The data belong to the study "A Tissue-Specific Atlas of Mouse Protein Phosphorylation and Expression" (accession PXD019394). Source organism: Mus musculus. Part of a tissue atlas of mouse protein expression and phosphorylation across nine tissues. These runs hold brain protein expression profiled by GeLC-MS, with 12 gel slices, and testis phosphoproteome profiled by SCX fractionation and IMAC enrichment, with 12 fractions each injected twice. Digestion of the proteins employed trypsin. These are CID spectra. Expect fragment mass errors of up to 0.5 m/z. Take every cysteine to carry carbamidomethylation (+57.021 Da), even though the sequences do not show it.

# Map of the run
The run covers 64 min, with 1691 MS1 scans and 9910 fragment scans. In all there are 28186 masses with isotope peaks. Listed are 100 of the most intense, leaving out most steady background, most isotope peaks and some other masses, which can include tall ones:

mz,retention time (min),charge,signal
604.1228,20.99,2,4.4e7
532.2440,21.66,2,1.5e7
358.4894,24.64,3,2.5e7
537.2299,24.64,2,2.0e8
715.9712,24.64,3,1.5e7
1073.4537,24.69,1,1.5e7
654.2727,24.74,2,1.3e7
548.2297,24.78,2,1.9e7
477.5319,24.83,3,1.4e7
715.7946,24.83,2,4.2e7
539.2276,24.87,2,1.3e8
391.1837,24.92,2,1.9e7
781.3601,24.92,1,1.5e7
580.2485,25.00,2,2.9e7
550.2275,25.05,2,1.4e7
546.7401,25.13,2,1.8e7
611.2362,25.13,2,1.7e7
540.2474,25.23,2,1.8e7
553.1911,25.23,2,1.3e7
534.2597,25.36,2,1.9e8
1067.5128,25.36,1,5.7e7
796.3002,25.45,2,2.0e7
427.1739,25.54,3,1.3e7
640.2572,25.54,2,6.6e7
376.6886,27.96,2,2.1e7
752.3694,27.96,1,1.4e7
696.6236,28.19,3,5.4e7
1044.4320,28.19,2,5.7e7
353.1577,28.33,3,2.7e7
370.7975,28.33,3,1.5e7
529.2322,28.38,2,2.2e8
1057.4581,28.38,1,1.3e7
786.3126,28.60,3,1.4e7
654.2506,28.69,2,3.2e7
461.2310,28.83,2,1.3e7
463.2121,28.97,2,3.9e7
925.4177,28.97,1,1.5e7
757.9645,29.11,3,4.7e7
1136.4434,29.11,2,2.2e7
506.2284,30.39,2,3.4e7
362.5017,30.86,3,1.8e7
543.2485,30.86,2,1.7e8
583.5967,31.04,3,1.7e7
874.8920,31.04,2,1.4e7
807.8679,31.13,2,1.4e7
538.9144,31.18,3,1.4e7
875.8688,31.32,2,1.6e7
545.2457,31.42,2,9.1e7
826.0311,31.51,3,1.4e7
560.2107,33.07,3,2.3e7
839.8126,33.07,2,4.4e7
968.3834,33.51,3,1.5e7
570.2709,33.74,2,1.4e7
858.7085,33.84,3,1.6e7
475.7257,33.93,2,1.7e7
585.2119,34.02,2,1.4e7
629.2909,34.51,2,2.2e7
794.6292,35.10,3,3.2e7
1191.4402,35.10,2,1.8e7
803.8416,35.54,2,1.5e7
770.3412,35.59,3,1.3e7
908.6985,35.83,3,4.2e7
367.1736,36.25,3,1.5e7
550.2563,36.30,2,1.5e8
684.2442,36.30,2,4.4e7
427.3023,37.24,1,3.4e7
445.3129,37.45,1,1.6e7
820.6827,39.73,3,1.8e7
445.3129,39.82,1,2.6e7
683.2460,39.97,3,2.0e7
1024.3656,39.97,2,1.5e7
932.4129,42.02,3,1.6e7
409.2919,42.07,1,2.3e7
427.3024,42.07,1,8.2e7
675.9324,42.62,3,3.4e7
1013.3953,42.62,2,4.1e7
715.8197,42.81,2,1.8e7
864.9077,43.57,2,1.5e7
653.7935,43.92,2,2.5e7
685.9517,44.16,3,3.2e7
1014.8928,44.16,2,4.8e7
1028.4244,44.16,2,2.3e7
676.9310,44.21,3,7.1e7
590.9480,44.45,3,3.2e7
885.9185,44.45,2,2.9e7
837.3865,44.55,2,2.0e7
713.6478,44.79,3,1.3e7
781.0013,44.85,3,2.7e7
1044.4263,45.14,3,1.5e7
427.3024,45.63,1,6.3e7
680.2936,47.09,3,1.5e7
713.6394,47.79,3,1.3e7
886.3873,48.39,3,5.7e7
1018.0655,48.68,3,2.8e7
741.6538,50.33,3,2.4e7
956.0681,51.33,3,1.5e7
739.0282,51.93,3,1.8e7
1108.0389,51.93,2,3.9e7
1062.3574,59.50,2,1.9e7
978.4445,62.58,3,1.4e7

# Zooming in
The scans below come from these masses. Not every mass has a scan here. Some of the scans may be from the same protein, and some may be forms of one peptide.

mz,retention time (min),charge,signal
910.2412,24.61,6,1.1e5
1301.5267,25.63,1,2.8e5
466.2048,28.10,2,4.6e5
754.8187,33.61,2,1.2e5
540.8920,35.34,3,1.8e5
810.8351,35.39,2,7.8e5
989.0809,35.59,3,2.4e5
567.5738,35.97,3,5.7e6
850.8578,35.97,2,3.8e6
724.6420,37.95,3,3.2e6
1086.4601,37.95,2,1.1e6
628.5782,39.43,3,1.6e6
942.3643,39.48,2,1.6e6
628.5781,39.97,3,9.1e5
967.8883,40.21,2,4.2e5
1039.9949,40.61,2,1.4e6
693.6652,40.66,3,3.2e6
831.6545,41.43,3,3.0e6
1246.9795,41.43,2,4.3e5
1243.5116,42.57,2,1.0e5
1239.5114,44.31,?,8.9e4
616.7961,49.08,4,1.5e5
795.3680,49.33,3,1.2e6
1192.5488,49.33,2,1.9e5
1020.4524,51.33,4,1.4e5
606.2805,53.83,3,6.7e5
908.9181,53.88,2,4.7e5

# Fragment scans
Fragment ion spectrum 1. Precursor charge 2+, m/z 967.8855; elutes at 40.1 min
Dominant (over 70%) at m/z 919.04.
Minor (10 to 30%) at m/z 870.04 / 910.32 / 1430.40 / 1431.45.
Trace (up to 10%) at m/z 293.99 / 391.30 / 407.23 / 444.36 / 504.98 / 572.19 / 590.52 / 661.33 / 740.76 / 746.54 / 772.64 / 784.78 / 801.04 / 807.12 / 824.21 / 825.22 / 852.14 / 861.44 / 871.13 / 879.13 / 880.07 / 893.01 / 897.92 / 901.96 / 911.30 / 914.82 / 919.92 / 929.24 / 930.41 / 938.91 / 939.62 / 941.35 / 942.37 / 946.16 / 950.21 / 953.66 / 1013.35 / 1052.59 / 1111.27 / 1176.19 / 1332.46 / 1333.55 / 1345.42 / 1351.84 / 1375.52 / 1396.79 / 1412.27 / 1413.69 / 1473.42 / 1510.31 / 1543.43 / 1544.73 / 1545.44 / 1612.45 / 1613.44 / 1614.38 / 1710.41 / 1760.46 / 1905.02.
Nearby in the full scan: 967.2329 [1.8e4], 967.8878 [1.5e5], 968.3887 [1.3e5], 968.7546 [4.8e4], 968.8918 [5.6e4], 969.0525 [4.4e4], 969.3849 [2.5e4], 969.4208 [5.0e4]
Peak annotations:
* 661.33 = y6
* 824.21 = y7 +Y
* 939.62 = y8 +D
* 1052.59 = y9 +L
* 1430.40 = y12 +PNS(+79.97)
* 1111.27 = b9
* 1473.42 = b12 +YAQ
* 1332.46 = y12-H3PO4
* 293.99 = b3-H3PO4
* 407.23 = b4-H3PO4
* 1013.35 = b9-H3PO4
* 1375.52 = b12-H3PO4
* 919.04 = parent-H3PO4²⁺
* 1431.45 = y12 iso1
Candidates:
- S(+79.97)HSLPNS(+79.97)LDYAQASER	tentative, 60%
- SHS(+79.97)LPNS(+79.97)LDYAQASER	tentative, 40%

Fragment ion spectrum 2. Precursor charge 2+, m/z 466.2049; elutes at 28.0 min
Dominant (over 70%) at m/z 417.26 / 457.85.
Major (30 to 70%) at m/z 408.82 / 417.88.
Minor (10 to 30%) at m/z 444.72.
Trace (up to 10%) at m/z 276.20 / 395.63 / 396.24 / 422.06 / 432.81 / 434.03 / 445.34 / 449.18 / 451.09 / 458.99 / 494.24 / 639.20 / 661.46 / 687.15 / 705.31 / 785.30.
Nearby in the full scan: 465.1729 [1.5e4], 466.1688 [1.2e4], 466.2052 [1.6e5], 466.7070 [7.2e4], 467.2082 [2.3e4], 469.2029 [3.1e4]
Peak annotations: nothing assigned
Candidates: unknown

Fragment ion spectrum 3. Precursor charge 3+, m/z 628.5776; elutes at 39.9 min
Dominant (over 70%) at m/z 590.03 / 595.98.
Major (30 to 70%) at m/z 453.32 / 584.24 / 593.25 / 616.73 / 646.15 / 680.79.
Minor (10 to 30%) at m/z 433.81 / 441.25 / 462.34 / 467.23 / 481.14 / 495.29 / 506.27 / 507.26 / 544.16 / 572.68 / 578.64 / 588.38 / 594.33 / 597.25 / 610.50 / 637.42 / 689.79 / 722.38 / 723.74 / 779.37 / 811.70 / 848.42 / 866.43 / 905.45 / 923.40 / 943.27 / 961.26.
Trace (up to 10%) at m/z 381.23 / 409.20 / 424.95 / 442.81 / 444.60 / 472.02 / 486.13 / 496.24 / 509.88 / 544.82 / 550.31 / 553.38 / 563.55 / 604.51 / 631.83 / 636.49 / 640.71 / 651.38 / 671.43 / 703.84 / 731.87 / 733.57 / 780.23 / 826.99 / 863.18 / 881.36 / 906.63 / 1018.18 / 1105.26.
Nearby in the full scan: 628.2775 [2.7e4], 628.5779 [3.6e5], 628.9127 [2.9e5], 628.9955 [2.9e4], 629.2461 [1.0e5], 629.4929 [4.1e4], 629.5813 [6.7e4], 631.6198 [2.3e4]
Peak annotations:
* 409.20 = y3 +FSR
* 506.27 = y4 +P
* 593.25 = y5 +S
* 722.38 = y6 +E
* 779.37 = y7 +G
* 866.43 = y8 +S
* 433.81 = y8²⁺
* 923.40 = y9 +G
* 462.34 = y9²⁺
* 486.13 = b3 +T(+79.97)HS(+79.97)
* 381.23 = b6²⁺ +TSS
* 961.26 = b8 +SI
* 481.14 = b8²⁺
* 1018.18 = b9 +G
* 1105.26 = b10 +S
* 646.15 = b12²⁺ +GE
* 811.70 = b15²⁺ +SPF
* 905.45 = y9-H2O
* 453.32 = y9-H2O²⁺
* 943.27 = b8-H2O
* 544.16 = b10-H2O²⁺
* 572.68 = b11-H2O²⁺
* 637.42 = b12-H2O²⁺
* 680.79 = b13-H2O²⁺
* 595.98 = parent-H3PO4³⁺
* 507.26 = y4 iso1
* 594.33 = y5 iso1
* 780.23 = y7 iso1
* 906.63 = y9-H2O iso1
Candidates:
- T(+79.97)HS(+79.97)TSSSIGSGESPFSR	speculative, 25%
- THS(+79.97)T(+79.97)SSSIGSGESPFSR	speculative, 15%
- THS(+79.97)TS(+79.97)SSIGSGESPFSR	speculative, 15%
- THSTSS(+79.97)S(+79.97)IGSGESPFSR	speculative, 10%

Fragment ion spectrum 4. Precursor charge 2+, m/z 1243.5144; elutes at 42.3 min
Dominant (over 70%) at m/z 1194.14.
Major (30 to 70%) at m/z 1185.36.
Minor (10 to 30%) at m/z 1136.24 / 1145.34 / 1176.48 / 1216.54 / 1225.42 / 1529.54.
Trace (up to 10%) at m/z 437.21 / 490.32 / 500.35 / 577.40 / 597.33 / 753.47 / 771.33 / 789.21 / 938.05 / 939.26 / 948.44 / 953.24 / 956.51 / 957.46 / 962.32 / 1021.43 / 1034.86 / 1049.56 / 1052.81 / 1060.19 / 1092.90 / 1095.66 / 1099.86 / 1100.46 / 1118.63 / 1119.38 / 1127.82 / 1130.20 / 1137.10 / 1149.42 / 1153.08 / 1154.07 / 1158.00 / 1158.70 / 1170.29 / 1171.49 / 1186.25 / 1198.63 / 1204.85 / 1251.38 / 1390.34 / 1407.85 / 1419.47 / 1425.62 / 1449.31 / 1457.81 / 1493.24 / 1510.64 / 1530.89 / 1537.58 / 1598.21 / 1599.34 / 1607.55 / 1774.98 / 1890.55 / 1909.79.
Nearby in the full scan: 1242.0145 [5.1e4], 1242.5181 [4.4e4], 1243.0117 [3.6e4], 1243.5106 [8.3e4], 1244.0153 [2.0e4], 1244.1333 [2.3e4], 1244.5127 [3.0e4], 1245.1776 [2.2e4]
Peak annotations:
* 490.32 = y4
* 577.40 = y5 +S
* 789.21 = y7 +PD
* 956.51 = y8 +S(+79.97)
* 1158.00 = y21²⁺
* 962.32 = b10
* 1049.56 = b11 +S
* 1216.54 = b12 +S(+79.97)
* 1529.54 = b15 +PSE
* 771.33 = y7-H2O
* 1171.49 = y11-H3PO4
* 1251.38 = y11-H2O
* 1419.47 = y12-NH3
* 1425.62 = y13-H3PO4
* 1118.63 = b12-H3PO4
* 1198.63 = b12-H2O
* 1194.14 = parent-H3PO4²⁺
* 957.46 = y8 iso1
Candidates:
- GLPNGPAHAFSS(+79.97)PSES(+79.97)PDSTVDR selected as M+1	good, 85%

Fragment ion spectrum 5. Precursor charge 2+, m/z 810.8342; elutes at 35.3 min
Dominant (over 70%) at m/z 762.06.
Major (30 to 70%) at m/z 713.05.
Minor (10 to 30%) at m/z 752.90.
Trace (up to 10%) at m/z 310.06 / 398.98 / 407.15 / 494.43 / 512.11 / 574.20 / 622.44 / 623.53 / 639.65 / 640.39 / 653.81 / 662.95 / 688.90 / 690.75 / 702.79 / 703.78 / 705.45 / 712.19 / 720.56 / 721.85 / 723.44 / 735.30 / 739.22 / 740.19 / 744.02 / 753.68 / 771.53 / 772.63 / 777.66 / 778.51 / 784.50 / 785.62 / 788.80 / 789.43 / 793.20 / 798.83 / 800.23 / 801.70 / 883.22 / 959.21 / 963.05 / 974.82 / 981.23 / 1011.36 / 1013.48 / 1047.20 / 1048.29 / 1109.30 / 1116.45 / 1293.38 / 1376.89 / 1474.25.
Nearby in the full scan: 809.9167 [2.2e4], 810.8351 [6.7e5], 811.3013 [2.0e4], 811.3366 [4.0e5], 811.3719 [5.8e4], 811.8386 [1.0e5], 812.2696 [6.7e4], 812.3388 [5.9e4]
Peak annotations:
* 574.20 = y4
* 800.23 = y6 +PE
* 1109.30 = y8 +KT(+79.97)
* 1293.38 = y10 +AL
* 512.11 = b5
* 640.39 = b6 +K
* 883.22 = y7-H3PO4
* 1011.36 = y8-H3PO4
* 662.95 = y11-H3PO4²⁺
* 622.44 = b6-H2O
* 723.44 = b7-H3PO4
* 1116.45 = b10-H3PO4
* 688.90 = b12-H3PO4²⁺
* 793.20 = a7
* 702.79 = y11-H2O²⁺ or y5
* 762.06 = parent-H3PO4²⁺
* 801.70 = parent-H2O²⁺
* 623.53 = b6-H2O iso1
Candidates:
- TPEALKT(+79.97)PES(+79.97)MEK	firm, 99%

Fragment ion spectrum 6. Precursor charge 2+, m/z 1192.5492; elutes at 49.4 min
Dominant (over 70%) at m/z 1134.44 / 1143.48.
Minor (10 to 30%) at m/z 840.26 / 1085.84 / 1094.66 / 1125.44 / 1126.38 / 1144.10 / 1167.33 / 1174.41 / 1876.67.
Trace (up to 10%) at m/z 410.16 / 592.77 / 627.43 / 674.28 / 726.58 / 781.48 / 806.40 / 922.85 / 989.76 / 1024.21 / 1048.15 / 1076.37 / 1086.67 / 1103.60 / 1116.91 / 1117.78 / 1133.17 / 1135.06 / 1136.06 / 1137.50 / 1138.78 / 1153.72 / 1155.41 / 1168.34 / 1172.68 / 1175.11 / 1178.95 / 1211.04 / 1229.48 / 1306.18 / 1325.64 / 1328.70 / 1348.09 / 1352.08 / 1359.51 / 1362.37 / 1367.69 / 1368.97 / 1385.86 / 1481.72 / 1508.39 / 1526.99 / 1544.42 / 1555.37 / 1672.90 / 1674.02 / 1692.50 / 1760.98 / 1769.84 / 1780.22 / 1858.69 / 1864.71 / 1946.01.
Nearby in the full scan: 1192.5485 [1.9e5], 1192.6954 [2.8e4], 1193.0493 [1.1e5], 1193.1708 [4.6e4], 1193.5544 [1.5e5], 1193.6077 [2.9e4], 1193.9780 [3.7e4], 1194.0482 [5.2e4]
Peak annotations:
* 840.26 = y7
* 1155.41 = y10 +LSD
* 1692.50 = y15
* 1876.67 = y17 +PS
* 1085.84 = y19²⁺ +LT(+79.97)
* 1229.48 = b11
* 1024.21 = y9-H2O
* 410.16 = b4-H3PO4
* 674.28 = b6-H2O
* 806.40 = b8-H3PO4
* 1325.64 = b12-NH3
* 1769.84 = b16-H2O
* 1760.98 = b17-H3PO4
* 1143.48 = parent-H3PO4²⁺
Candidates:
- GRLT(+79.97)PSPDIIVLSDNEASS(+79.97)PR	tentative, 60%
- GRLTPS(+79.97)PDIIVLSDNEASS(+79.97)PR	speculative, 30%

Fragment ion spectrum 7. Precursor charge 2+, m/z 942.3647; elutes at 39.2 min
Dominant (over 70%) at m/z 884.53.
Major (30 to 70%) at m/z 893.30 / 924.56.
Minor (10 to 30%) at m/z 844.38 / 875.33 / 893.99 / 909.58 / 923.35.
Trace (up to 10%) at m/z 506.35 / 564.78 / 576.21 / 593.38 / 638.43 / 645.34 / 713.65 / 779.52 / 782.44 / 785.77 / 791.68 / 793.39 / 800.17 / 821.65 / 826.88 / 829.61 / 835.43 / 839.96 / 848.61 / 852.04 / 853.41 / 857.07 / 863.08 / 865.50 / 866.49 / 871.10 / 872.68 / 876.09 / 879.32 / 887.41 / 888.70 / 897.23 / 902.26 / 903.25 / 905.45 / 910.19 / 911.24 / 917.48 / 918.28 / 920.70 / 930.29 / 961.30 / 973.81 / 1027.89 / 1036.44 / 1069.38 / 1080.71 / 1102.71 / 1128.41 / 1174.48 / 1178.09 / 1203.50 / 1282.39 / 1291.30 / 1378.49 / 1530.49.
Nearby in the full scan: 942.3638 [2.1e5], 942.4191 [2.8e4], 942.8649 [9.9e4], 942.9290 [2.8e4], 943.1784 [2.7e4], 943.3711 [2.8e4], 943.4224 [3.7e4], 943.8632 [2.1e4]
Peak annotations:
* 506.35 = y4
* 593.38 = y5 +S
* 779.52 = y7 +GE
* 866.49 = y8 +S
* 923.35 = y9 +G
* 1203.50 = y11 +S(+79.97)I
* 852.04 = y16²⁺
* 961.30 = b8
* 1378.49 = b13
* 905.45 = y9-H2O
* 576.21 = b5-H2O
* 893.30 = parent-H3PO4²⁺
Candidates:
- T(+79.97)HSTSSS(+79.97)IGSGESPFSR	speculative, 20%
- T(+79.97)HSTS(+79.97)SSIGSGESPFSR	speculative, 15%
- THS(+79.97)TSSS(+79.97)IGSGESPFSR	speculative, 15%
- T(+79.97)HS(+79.97)TSSSIGSGESPFSR	speculative, 10%

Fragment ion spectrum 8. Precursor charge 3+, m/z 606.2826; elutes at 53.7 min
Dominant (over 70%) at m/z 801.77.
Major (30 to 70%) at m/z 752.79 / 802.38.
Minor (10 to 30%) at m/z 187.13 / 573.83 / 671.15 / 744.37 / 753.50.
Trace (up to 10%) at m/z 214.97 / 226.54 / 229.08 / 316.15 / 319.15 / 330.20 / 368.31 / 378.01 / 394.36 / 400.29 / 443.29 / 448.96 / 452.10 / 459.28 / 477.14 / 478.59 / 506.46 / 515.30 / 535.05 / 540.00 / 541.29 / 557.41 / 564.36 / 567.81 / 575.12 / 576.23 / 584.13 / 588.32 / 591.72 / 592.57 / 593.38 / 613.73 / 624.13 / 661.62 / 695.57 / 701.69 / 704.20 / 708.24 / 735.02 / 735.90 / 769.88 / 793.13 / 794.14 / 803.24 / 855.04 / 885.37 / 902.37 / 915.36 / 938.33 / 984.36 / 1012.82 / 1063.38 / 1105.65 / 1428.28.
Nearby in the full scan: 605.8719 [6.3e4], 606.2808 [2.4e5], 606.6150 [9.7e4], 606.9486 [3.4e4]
Peak annotations:
* 400.29 = y3 +PKR
* 368.31 = y6²⁺ +PAS(+79.97)
* 902.37 = y7 +S(+79.97)
* 671.15 = y11²⁺
* 744.37 = y12²⁺ +F
* 801.77 = y13²⁺ +D
* 214.97 = b2 +TL
* 330.20 = b3 +D
* 802.38 = b7
* 915.36 = b8 +L
* 319.15 = y6-H3PO4²⁺
* 695.57 = y12-H3PO4²⁺
* 752.79 = y13-H3PO4²⁺
* 541.29 = b10-H3PO4²⁺
* 187.13 = a2
* 573.83 = parent-H3PO4³⁺
* 803.24 = b7 iso1
Candidates:
- TLDFDPLLS(+79.97)PAS(+79.97)PKR	firm, 99%

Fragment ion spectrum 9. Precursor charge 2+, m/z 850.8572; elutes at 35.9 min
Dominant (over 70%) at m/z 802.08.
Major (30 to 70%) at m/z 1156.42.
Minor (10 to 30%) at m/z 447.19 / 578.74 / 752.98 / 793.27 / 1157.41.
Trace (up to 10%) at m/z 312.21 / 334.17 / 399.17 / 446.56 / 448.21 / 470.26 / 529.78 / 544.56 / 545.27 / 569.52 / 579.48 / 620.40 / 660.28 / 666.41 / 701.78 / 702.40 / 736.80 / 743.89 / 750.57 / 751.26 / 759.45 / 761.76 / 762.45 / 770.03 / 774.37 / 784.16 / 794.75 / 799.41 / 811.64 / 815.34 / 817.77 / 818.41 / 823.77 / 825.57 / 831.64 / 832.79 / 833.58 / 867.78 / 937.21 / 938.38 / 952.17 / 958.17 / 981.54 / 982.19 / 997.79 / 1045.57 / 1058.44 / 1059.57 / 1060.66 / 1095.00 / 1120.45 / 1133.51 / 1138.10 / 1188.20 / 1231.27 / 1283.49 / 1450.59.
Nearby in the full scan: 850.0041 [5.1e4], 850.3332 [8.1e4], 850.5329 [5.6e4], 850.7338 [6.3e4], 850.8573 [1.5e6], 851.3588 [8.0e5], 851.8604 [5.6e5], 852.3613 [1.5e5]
Peak annotations:
* 399.17 = y3 +SHR
* 470.26 = y4 +A
* 666.41 = y6 +PV
* 833.58 = y7 +S(+79.97)
* 1156.42 = y10 +PPE
* 578.74 = y10²⁺
* 545.27 = b4
* 815.34 = y7-H2O
* 1058.44 = y10-H3PO4
* 529.78 = y10-H3PO4²⁺
* 620.40 = y11-H3PO4²⁺
* 701.78 = y12-H3PO4²⁺
* 447.19 = b4-H3PO4
* 937.21 = b8-H3PO4
* 1133.51 = b10-H3PO4
* 802.08 = parent-H3PO4²⁺
* 448.21 = b4-H3PO4 iso1
* 938.38 = b8-H3PO4 iso1
* 1157.41 = y10 iso1
Candidates:
- ISYT(+79.97)PPES(+79.97)PVASHR	good, 95%

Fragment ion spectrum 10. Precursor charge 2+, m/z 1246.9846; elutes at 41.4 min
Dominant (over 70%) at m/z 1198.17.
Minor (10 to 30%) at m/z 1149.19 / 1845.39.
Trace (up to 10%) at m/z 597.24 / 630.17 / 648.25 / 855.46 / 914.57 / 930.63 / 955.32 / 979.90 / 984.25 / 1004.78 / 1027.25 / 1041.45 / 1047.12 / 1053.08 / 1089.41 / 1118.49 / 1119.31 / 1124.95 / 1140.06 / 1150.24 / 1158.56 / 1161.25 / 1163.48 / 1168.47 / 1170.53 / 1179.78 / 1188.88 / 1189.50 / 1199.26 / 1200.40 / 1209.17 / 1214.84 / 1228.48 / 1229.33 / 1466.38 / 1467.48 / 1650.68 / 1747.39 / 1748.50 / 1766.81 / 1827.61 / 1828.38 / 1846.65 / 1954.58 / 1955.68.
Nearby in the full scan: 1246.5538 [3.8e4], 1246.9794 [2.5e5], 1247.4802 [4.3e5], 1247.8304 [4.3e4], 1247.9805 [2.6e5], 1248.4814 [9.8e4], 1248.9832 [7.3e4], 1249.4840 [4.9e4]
Peak annotations:
* 597.24 = y5
* 1041.45 = y9
* 1170.53 = y10 +E
* 1466.38 = y12 +S(+79.97)E
* 1845.39 = y15 +PS(+79.97)D
* 1650.68 = y14-H3PO4
* 1747.39 = y15-H3PO4
* 1954.58 = b18-H3PO4
* 1198.17 = parent-H3PO4²⁺
* 1467.48 = y12 iso1
* 1955.68 = b18-H3PO4 iso1
Candidates:
- ASSAAFLPS(+79.97)DS(+79.97)EEGEEERPSHT	firm, 98%

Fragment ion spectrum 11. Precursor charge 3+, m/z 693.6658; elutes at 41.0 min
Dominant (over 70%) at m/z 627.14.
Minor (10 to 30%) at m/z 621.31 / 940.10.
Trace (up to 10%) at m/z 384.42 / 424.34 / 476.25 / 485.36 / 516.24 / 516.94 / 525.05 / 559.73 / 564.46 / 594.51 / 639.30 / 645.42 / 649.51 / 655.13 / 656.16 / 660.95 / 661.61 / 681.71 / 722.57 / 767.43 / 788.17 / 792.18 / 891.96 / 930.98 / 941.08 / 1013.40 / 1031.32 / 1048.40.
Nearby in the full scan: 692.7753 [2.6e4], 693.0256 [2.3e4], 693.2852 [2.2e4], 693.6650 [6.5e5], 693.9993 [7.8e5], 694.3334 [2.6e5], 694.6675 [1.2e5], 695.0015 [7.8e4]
Peak annotations:
* 767.43 = y7
* 384.42 = y7²⁺
* 559.73 = y10²⁺ +SPS(+79.97)
* 792.18 = y14²⁺
* 940.10 = y17²⁺ +PAK
* 627.14 = y17³⁺
* 476.25 = b10-H3PO4²⁺
* 564.46 = b11-H2O²⁺
* 594.51 = y17-H3PO4³⁺ or y16³⁺
* 621.31 = y17-H2O³⁺ or y17-NH3³⁺
* 660.95 = parent-H3PO4³⁺
Candidates:
- LSPAKS(+79.97)PSLSPS(+79.97)PPSPIEK	tentative, 50%
- LSPAKSPS(+79.97)LSPS(+79.97)PPSPIEK	speculative, 10%
- LSPAKS(+79.97)PSLS(+79.97)PSPPSPIEK	speculative, 5%
- LS(+79.97)PAKSPSLSPS(+79.97)PPSPIEK	speculative, 5%

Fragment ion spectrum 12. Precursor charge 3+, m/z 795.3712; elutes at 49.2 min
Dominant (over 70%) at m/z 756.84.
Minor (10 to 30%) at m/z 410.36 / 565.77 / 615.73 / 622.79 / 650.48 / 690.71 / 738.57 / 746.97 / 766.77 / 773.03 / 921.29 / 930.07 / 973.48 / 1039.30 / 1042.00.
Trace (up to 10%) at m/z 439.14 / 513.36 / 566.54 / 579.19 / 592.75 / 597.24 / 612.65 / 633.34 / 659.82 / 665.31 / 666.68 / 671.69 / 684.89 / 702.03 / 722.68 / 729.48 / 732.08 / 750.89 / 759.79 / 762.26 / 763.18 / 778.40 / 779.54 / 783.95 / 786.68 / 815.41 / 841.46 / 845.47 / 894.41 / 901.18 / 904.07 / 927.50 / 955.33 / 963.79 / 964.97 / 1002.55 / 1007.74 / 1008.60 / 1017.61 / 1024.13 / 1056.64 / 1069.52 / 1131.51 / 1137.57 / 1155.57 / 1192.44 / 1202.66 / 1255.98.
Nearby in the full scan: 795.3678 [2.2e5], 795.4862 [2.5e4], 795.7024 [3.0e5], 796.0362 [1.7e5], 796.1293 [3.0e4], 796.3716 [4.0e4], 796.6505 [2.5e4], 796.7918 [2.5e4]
Peak annotations:
* 439.14 = y3 +S(+79.97)PR
* 597.24 = y5 +AS
* 955.33 = y8 +DNE
* 1017.61 = b9
* 565.77 = b10²⁺ +I
* 615.73 = b11²⁺ +V
* 671.69 = b12²⁺ +L
* 773.03 = b14²⁺ +SD
* 894.41 = b16²⁺ +NE
* 973.48 = b18²⁺ +AS
* 841.46 = y16-H3PO4²⁺
* 410.36 = b4-H3PO4
* 622.79 = b12-H3PO4²⁺
* 666.68 = b13-H3PO4²⁺
* 845.47 = b16-H3PO4²⁺
* 1056.64 = b20-H3PO4²⁺
* 921.29 = b17-H2O²⁺ or b17-NH3²⁺
* 930.07 = b17²⁺ or y17-H2O²⁺
Candidates:
- GRLT(+79.97)PSPDIIVLSDNEASS(+79.97)PR	fair, 65%
- GRLTPS(+79.97)PDIIVLSDNEASS(+79.97)PR	speculative, 30%

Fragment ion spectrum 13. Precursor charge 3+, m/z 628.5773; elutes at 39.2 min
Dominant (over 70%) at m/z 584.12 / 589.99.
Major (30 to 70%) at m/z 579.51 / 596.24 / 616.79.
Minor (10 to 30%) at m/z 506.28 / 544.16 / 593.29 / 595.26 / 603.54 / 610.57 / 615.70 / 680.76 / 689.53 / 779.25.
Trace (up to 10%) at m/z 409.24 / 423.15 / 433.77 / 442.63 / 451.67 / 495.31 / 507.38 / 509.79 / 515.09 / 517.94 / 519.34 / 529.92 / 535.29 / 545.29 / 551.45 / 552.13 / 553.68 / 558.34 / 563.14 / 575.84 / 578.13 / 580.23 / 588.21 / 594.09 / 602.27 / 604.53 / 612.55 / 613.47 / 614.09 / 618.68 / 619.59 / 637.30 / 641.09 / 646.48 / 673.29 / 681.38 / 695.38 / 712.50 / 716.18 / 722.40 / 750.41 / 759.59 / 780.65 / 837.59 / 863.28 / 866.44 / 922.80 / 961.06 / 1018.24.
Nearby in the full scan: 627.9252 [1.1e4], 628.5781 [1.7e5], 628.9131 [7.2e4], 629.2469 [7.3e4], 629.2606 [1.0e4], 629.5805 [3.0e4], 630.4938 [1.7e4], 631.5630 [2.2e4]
Peak annotations:
* 506.28 = y4
* 593.29 = y5 +S
* 722.40 = y6 +E
* 779.25 = y7 +G
* 866.44 = y8 +S
* 595.26 = y16³⁺
* 1018.24 = b9
* 863.28 = b8-H3PO4
* 544.16 = b10-H2O²⁺
* 680.76 = b13-H2O²⁺ or y13-H3PO4²⁺
* 689.53 = b14-H3PO4²⁺ or b13²⁺
* 596.24 = parent-H3PO4³⁺
* 507.38 = y4 iso1
Candidates:
- THSTS(+79.97)SS(+79.97)IGSGESPFSR	speculative, 25%
- THS(+79.97)TSSS(+79.97)IGSGESPFSR	speculative, 20%
- THSTSS(+79.97)S(+79.97)IGSGESPFSR	speculative, 15%
- T(+79.97)HSTSSS(+79.97)IGSGESPFSR	speculative, 10%

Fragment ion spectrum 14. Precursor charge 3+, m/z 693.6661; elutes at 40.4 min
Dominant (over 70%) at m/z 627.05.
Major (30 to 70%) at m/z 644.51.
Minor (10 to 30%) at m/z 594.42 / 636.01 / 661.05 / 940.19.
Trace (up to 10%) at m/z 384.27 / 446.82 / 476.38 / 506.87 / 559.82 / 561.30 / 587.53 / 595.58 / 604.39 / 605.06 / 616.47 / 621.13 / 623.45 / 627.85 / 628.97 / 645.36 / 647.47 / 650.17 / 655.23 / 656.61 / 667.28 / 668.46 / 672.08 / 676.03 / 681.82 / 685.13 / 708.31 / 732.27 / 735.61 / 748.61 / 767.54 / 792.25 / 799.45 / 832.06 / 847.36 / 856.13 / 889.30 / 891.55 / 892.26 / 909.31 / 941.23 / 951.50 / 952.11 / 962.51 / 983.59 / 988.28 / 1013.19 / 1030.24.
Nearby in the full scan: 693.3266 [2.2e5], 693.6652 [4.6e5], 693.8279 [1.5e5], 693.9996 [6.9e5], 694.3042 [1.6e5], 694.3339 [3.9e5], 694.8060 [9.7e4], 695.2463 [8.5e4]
Peak annotations:
* 767.54 = y7
* 951.50 = y9 +PS
* 708.31 = y13²⁺
* 940.19 = y17²⁺
* 627.05 = y17³⁺
* 661.05 = parent-H3PO4³⁺
Candidates:
- LSPAKS(+79.97)PSLS(+79.97)PSPPSPIEK	fair, 70%
- LS(+79.97)PAKSPSLS(+79.97)PSPPSPIEK	speculative, 10%
- LSPAKSPS(+79.97)LS(+79.97)PSPPSPIEK	speculative, 5%

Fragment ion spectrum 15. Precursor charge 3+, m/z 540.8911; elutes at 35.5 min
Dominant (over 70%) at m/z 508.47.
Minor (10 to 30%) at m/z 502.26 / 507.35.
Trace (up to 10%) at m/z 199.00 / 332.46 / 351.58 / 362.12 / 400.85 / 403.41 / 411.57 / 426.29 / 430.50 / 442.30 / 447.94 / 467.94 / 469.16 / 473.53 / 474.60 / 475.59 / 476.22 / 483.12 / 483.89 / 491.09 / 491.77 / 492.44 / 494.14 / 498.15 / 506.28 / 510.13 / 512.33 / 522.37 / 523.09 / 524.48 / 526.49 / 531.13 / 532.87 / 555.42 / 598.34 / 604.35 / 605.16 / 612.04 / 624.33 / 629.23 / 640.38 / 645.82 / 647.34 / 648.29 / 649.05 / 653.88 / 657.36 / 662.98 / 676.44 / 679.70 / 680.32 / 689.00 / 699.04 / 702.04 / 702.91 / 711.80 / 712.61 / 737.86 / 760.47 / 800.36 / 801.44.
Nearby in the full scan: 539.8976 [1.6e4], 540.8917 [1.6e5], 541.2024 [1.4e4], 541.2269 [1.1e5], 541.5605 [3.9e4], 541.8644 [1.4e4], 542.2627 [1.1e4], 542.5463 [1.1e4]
Peak annotations:
* 800.36 = y6
* 400.85 = y6²⁺
* 612.04 = y9²⁺ +LKT(+79.97)
* 647.34 = y10²⁺ +A
* 760.47 = y12²⁺ +PE
* 507.35 = y12³⁺
* 640.38 = b6
* 524.48 = b9²⁺ +T(+79.97)PE
* 737.86 = b12²⁺ +S(+79.97)ME
* 476.22 = y4-H3PO4
* 605.16 = y5-H3PO4
* 506.28 = y8-H3PO4²⁺
* 662.98 = y11-H3PO4²⁺
* 362.12 = b7-H3PO4²⁺
* 624.33 = b11-H3PO4²⁺
* 689.00 = b12-H3PO4²⁺
* 702.91 = y11-H2O²⁺ or y5
* 508.47 = parent-H3PO4³⁺
* 801.44 = y6 iso1
Candidates:
- TPEALKT(+79.97)PES(+79.97)MEK	firm, 99%

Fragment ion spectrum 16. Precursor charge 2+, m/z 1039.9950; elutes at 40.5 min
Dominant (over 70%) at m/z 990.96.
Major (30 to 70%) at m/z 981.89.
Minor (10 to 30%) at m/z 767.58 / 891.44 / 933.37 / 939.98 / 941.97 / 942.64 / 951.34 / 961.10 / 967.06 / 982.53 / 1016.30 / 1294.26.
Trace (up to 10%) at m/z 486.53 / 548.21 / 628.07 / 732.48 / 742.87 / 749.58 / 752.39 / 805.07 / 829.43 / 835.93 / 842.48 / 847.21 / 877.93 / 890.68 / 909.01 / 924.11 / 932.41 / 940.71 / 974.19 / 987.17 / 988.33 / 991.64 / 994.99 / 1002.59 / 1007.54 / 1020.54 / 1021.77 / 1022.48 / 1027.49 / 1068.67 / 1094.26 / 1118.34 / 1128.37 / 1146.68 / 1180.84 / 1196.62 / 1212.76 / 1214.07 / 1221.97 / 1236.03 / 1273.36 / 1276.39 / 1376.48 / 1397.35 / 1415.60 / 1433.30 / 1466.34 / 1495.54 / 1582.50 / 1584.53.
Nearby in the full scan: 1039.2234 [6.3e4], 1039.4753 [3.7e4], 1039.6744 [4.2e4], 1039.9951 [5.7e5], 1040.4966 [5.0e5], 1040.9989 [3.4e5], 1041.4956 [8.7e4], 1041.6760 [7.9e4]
Peak annotations:
* 767.58 = y7
* 951.34 = y9 +PS
* 1118.34 = y10 +S(+79.97)
* 1415.60 = y13 +PSL
* 1582.50 = y14 +S(+79.97)
* 891.44 = y16²⁺ +AK
* 939.98 = y17²⁺ +P
* 961.10 = b9
* 1128.37 = b10 +S(+79.97)
* 967.06 = b18²⁺
* 1020.54 = y10-H3PO4
* 1294.26 = b12-H2O
* 1495.54 = b15-H3PO4
* 933.37 = y9-H2O or a9
* 990.96 = parent-H3PO4²⁺
Candidates:
- LSPAKS(+79.97)PSLS(+79.97)PSPPSPIEK	good, 85%
- LSPAKSPS(+79.97)LS(+79.97)PSPPSPIEK	speculative, 5%

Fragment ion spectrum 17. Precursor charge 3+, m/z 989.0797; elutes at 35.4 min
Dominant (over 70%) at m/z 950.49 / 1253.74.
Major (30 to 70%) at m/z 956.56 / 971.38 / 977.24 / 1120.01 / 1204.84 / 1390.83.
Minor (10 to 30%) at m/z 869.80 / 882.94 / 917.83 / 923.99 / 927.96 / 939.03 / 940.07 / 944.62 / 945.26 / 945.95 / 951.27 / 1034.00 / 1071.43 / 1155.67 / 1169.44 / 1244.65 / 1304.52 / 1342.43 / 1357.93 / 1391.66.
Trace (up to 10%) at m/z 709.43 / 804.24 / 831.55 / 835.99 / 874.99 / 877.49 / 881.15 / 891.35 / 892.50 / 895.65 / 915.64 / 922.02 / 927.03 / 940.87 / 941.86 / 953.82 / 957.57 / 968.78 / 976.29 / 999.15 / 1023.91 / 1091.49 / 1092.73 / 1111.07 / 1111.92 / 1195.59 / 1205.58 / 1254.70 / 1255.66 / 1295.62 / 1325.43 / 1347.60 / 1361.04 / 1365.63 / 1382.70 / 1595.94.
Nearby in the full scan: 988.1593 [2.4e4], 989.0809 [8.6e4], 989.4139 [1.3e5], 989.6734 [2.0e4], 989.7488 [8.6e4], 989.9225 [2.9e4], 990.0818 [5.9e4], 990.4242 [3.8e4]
Peak annotations:
* 950.49 = y17²⁺
* 1034.00 = y18²⁺ +S(+79.97)
* 1091.49 = y19²⁺ +D
* 1253.74 = y23²⁺
* 1304.52 = y24²⁺ +T
* 869.80 = y24³⁺
* 1347.60 = y25²⁺ +S
* 1390.83 = y26²⁺ +S
* 977.24 = b19²⁺
* 1111.07 = y20-H2O²⁺
* 1244.65 = y23-H2O²⁺
* 709.43 = b8-H2O
* 1361.04 = b27-H3PO4²⁺
* 927.96 = b18²⁺ or y26³⁺
* 1120.01 = y20²⁺ or b22-H3PO4²⁺
* 1204.84 = y22²⁺ or y23-H3PO4²⁺
* 956.56 = parent-H3PO4³⁺
Candidates:
- ALSSTPAVGDS(+79.97)PENHS(+79.97)GSVESS(+79.97)PGSLKK	speculative, 25%
- ALSSTPAVGDS(+79.97)PENHSGSVESS(+79.97)PGS(+79.97)LKK	speculative, 15%
- ALSSTPAVGDS(+79.97)PENHSGSVES(+79.97)S(+79.97)PGSLKK	speculative, 15%
- ALSSTPAVGDS(+79.97)PENHSGS(+79.97)VESS(+79.97)PGSLKK	speculative, 10%

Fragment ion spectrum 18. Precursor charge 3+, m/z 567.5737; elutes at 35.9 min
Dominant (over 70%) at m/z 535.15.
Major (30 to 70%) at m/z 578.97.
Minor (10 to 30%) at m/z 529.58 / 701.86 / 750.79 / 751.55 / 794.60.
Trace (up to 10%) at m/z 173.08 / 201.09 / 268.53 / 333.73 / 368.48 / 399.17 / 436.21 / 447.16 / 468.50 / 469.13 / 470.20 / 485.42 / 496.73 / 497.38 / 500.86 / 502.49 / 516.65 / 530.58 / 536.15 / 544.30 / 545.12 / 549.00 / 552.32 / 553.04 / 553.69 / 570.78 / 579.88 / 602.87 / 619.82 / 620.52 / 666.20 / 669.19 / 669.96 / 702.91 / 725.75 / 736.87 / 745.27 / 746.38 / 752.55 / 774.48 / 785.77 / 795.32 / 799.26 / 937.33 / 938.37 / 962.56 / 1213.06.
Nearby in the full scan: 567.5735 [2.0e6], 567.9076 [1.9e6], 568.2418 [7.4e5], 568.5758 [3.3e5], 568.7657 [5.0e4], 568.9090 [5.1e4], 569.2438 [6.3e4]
Same neutral mass as scan 9, in a different charge state and at about the same time. Shared peaks include scan 9's b4, y3, y4 and y10²⁺.
Peak annotations:
* 399.17 = y3 +SHR
* 470.20 = y4 +A
* 333.73 = y6²⁺ +PV
* 962.56 = y8 +ES(+79.97)
* 578.97 = y10²⁺ +PP
* 750.79 = y12²⁺ +YT(+79.97)
* 794.60 = y13²⁺ +S
* 545.12 = b4
* 368.48 = y7-H3PO4²⁺
* 620.52 = y11-H3PO4²⁺
* 701.86 = y12-H3PO4²⁺
* 745.27 = y13-H3PO4²⁺
* 447.16 = b4-H3PO4
* 544.30 = b5-H3PO4
* 937.33 = b8-H3PO4
* 535.15 = parent-H3PO4³⁺
* 938.37 = b8-H3PO4 iso1
Candidates:
- ISYT(+79.97)PPES(+79.97)PVASHR	firm, 99%

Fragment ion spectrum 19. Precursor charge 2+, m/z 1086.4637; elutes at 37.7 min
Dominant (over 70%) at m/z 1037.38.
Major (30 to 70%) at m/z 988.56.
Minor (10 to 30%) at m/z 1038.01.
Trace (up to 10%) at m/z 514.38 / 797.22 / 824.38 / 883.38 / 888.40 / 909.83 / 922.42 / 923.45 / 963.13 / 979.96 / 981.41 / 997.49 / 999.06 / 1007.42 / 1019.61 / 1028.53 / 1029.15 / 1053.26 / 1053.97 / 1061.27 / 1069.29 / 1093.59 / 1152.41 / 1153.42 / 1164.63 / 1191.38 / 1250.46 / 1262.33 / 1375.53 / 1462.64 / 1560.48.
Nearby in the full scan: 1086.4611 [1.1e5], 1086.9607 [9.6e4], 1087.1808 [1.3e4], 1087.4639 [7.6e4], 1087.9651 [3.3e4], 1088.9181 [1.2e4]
Peak annotations:
* 514.38 = y5
* 922.42 = y9
* 1191.38 = y12 +GPD
* 1375.53 = y14 +LA
* 1007.42 = y19²⁺
* 797.22 = b7
* 981.41 = b9 +LA
* 1250.46 = b12 +GPD
* 824.38 = y9-H3PO4
* 1019.61 = y10-H2O
* 1093.59 = y12-H3PO4
* 1164.63 = y13-H3PO4
* 883.38 = b9-H3PO4
* 1152.41 = b12-H3PO4
* 1560.48 = b16-H3PO4
* 923.45 = y9 iso1
* 1153.42 = b12-H3PO4 iso1
Candidates:
- SAAS(+79.97)REDLAGPDIGAS(+79.97)PQGGR	good, 85%
- S(+79.97)AASREDLAGPDIGAS(+79.97)PQGGR	speculative, 15%

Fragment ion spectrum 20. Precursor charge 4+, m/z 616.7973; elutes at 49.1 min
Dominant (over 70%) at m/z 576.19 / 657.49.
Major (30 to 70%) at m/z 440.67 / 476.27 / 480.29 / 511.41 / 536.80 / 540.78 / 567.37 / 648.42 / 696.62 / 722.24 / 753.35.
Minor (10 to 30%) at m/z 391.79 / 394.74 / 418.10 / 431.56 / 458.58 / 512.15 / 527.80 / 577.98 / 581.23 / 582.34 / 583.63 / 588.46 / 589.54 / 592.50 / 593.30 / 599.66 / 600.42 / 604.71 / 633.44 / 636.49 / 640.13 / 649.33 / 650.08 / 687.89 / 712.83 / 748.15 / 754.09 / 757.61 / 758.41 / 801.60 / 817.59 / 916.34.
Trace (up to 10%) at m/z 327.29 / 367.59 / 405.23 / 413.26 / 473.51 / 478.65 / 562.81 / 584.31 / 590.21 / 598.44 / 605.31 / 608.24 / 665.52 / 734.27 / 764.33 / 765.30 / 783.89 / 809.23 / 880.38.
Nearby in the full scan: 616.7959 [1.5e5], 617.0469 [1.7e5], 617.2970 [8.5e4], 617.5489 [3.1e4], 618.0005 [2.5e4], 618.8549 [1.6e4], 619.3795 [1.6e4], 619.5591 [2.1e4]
Peak annotations:
* 633.44 = y5
* 734.27 = y6 +T
* 367.59 = y6²⁺
* 480.29 = y8²⁺ +PQ
* 536.80 = y9²⁺ +L
* 657.49 = y12²⁺ +GAL
* 722.24 = y13²⁺ +E
* 757.61 = y14²⁺ +A
* 809.23 = b9
* 405.23 = b9²⁺
* 880.38 = b10 +A
* 440.67 = b10²⁺
* 476.27 = b11²⁺ +A
* 576.19 = b13²⁺ +AE
* 604.71 = b14²⁺ +G
* 696.62 = b16²⁺ +AL
* 753.35 = b17²⁺ +L
* 764.33 = y7-H3PO4
* 783.89 = y15-H2O²⁺
* 391.79 = b10-H3PO4²⁺
* 567.37 = b13-H2O²⁺
* 592.50 = parent-H3PO4⁴⁺
Candidates:
- KS(+79.97)SAAAAAAAAAEGALLPQTPPS(+79.97)PR	tentative, 45%
- KSS(+79.97)AAAAAAAAAEGALLPQTPPS(+79.97)PR	tentative, 45%

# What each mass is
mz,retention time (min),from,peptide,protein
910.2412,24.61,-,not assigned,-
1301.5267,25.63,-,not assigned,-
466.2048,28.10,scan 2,not assigned,-
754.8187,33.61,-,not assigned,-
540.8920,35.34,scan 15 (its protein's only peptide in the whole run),TPEALKT(+79.97)PES(+79.97)MEK,Six6os1 (rests on one peptide)
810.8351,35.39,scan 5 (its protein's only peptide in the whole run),TPEALKT(+79.97)PES(+79.97)MEK,Six6os1 (rests on one peptide)
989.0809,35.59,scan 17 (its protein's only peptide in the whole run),ALSSTPAVGDS(+79.97)PENHS(+79.97)GSVESS(+79.97)PGSLKK (only a guess),"Tdrd5, if the peptide is right (rests on one peptide)"
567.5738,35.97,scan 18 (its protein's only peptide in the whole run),ISYT(+79.97)PPES(+79.97)PVASHR,Etv6 (rests on one peptide)
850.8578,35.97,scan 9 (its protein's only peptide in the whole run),ISYT(+79.97)PPES(+79.97)PVASHR,Etv6 (rests on one peptide)
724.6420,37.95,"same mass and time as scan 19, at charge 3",SAAS(+79.97)REDLAGPDIGAS(+79.97)PQGGR (site uncertain),Ralgps2
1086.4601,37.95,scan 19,SAAS(+79.97)REDLAGPDIGAS(+79.97)PQGGR (site uncertain),Ralgps2
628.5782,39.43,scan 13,THSTS(+79.97)SS(+79.97)IGSGESPFSR (only a guess),"Ndrg3, if the peptide is right"
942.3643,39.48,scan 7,T(+79.97)HSTSSS(+79.97)IGSGESPFSR (only a guess),"Ndrg3, if the peptide is right"
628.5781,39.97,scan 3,T(+79.97)HS(+79.97)TSSSIGSGESPFSR (only a guess),"Ndrg3, if the peptide is right"
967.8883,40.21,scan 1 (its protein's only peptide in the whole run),S(+79.97)HSLPNS(+79.97)LDYAQASER (site uncertain),Rmdn3 (rests on one peptide)
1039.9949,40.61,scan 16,LSPAKS(+79.97)PSLS(+79.97)PSPPSPIEK (site uncertain),Map1b
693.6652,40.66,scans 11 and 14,LSPAKS(+79.97)PSLS(+79.97)PSPPSPIEK (site uncertain),Map1b
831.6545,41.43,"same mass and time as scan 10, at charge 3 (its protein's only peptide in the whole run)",ASSAAFLPS(+79.97)DS(+79.97)EEGEEERPSHT,M1ap (rests on one peptide)
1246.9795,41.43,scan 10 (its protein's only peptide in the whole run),ASSAAFLPS(+79.97)DS(+79.97)EEGEEERPSHT,M1ap (rests on one peptide)
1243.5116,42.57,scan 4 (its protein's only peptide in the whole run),GLPNGPAHAFSS(+79.97)PSES(+79.97)PDSTVDR selected as M+1,Ankrd50 (rests on one peptide)
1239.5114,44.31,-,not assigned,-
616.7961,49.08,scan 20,KS(+79.97)SAAAAAAAAAEGALLPQTPPS(+79.97)PR (site uncertain),Ralgps2
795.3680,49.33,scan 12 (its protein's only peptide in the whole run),GRLT(+79.97)PSPDIIVLSDNEASS(+79.97)PR (site uncertain),Gatad2b (rests on one peptide)
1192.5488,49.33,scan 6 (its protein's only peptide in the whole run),GRLT(+79.97)PSPDIIVLSDNEASS(+79.97)PR (site uncertain),Gatad2b (rests on one peptide)
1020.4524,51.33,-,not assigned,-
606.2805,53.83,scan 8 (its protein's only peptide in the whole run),TLDFDPLLS(+79.97)PAS(+79.97)PKR,Akirin2 (rests on one peptide)
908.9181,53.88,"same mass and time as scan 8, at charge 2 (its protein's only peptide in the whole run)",TLDFDPLLS(+79.97)PAS(+79.97)PKR,Akirin2 (rests on one peptide)

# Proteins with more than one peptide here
- Scans 19 and 20: 2 peptides of Ras-specific guanine nucleotide-releasing factor RalGPS2 (Ralgps2, Q9ERD6). These scans cover residues 293-338 of its 590 residues.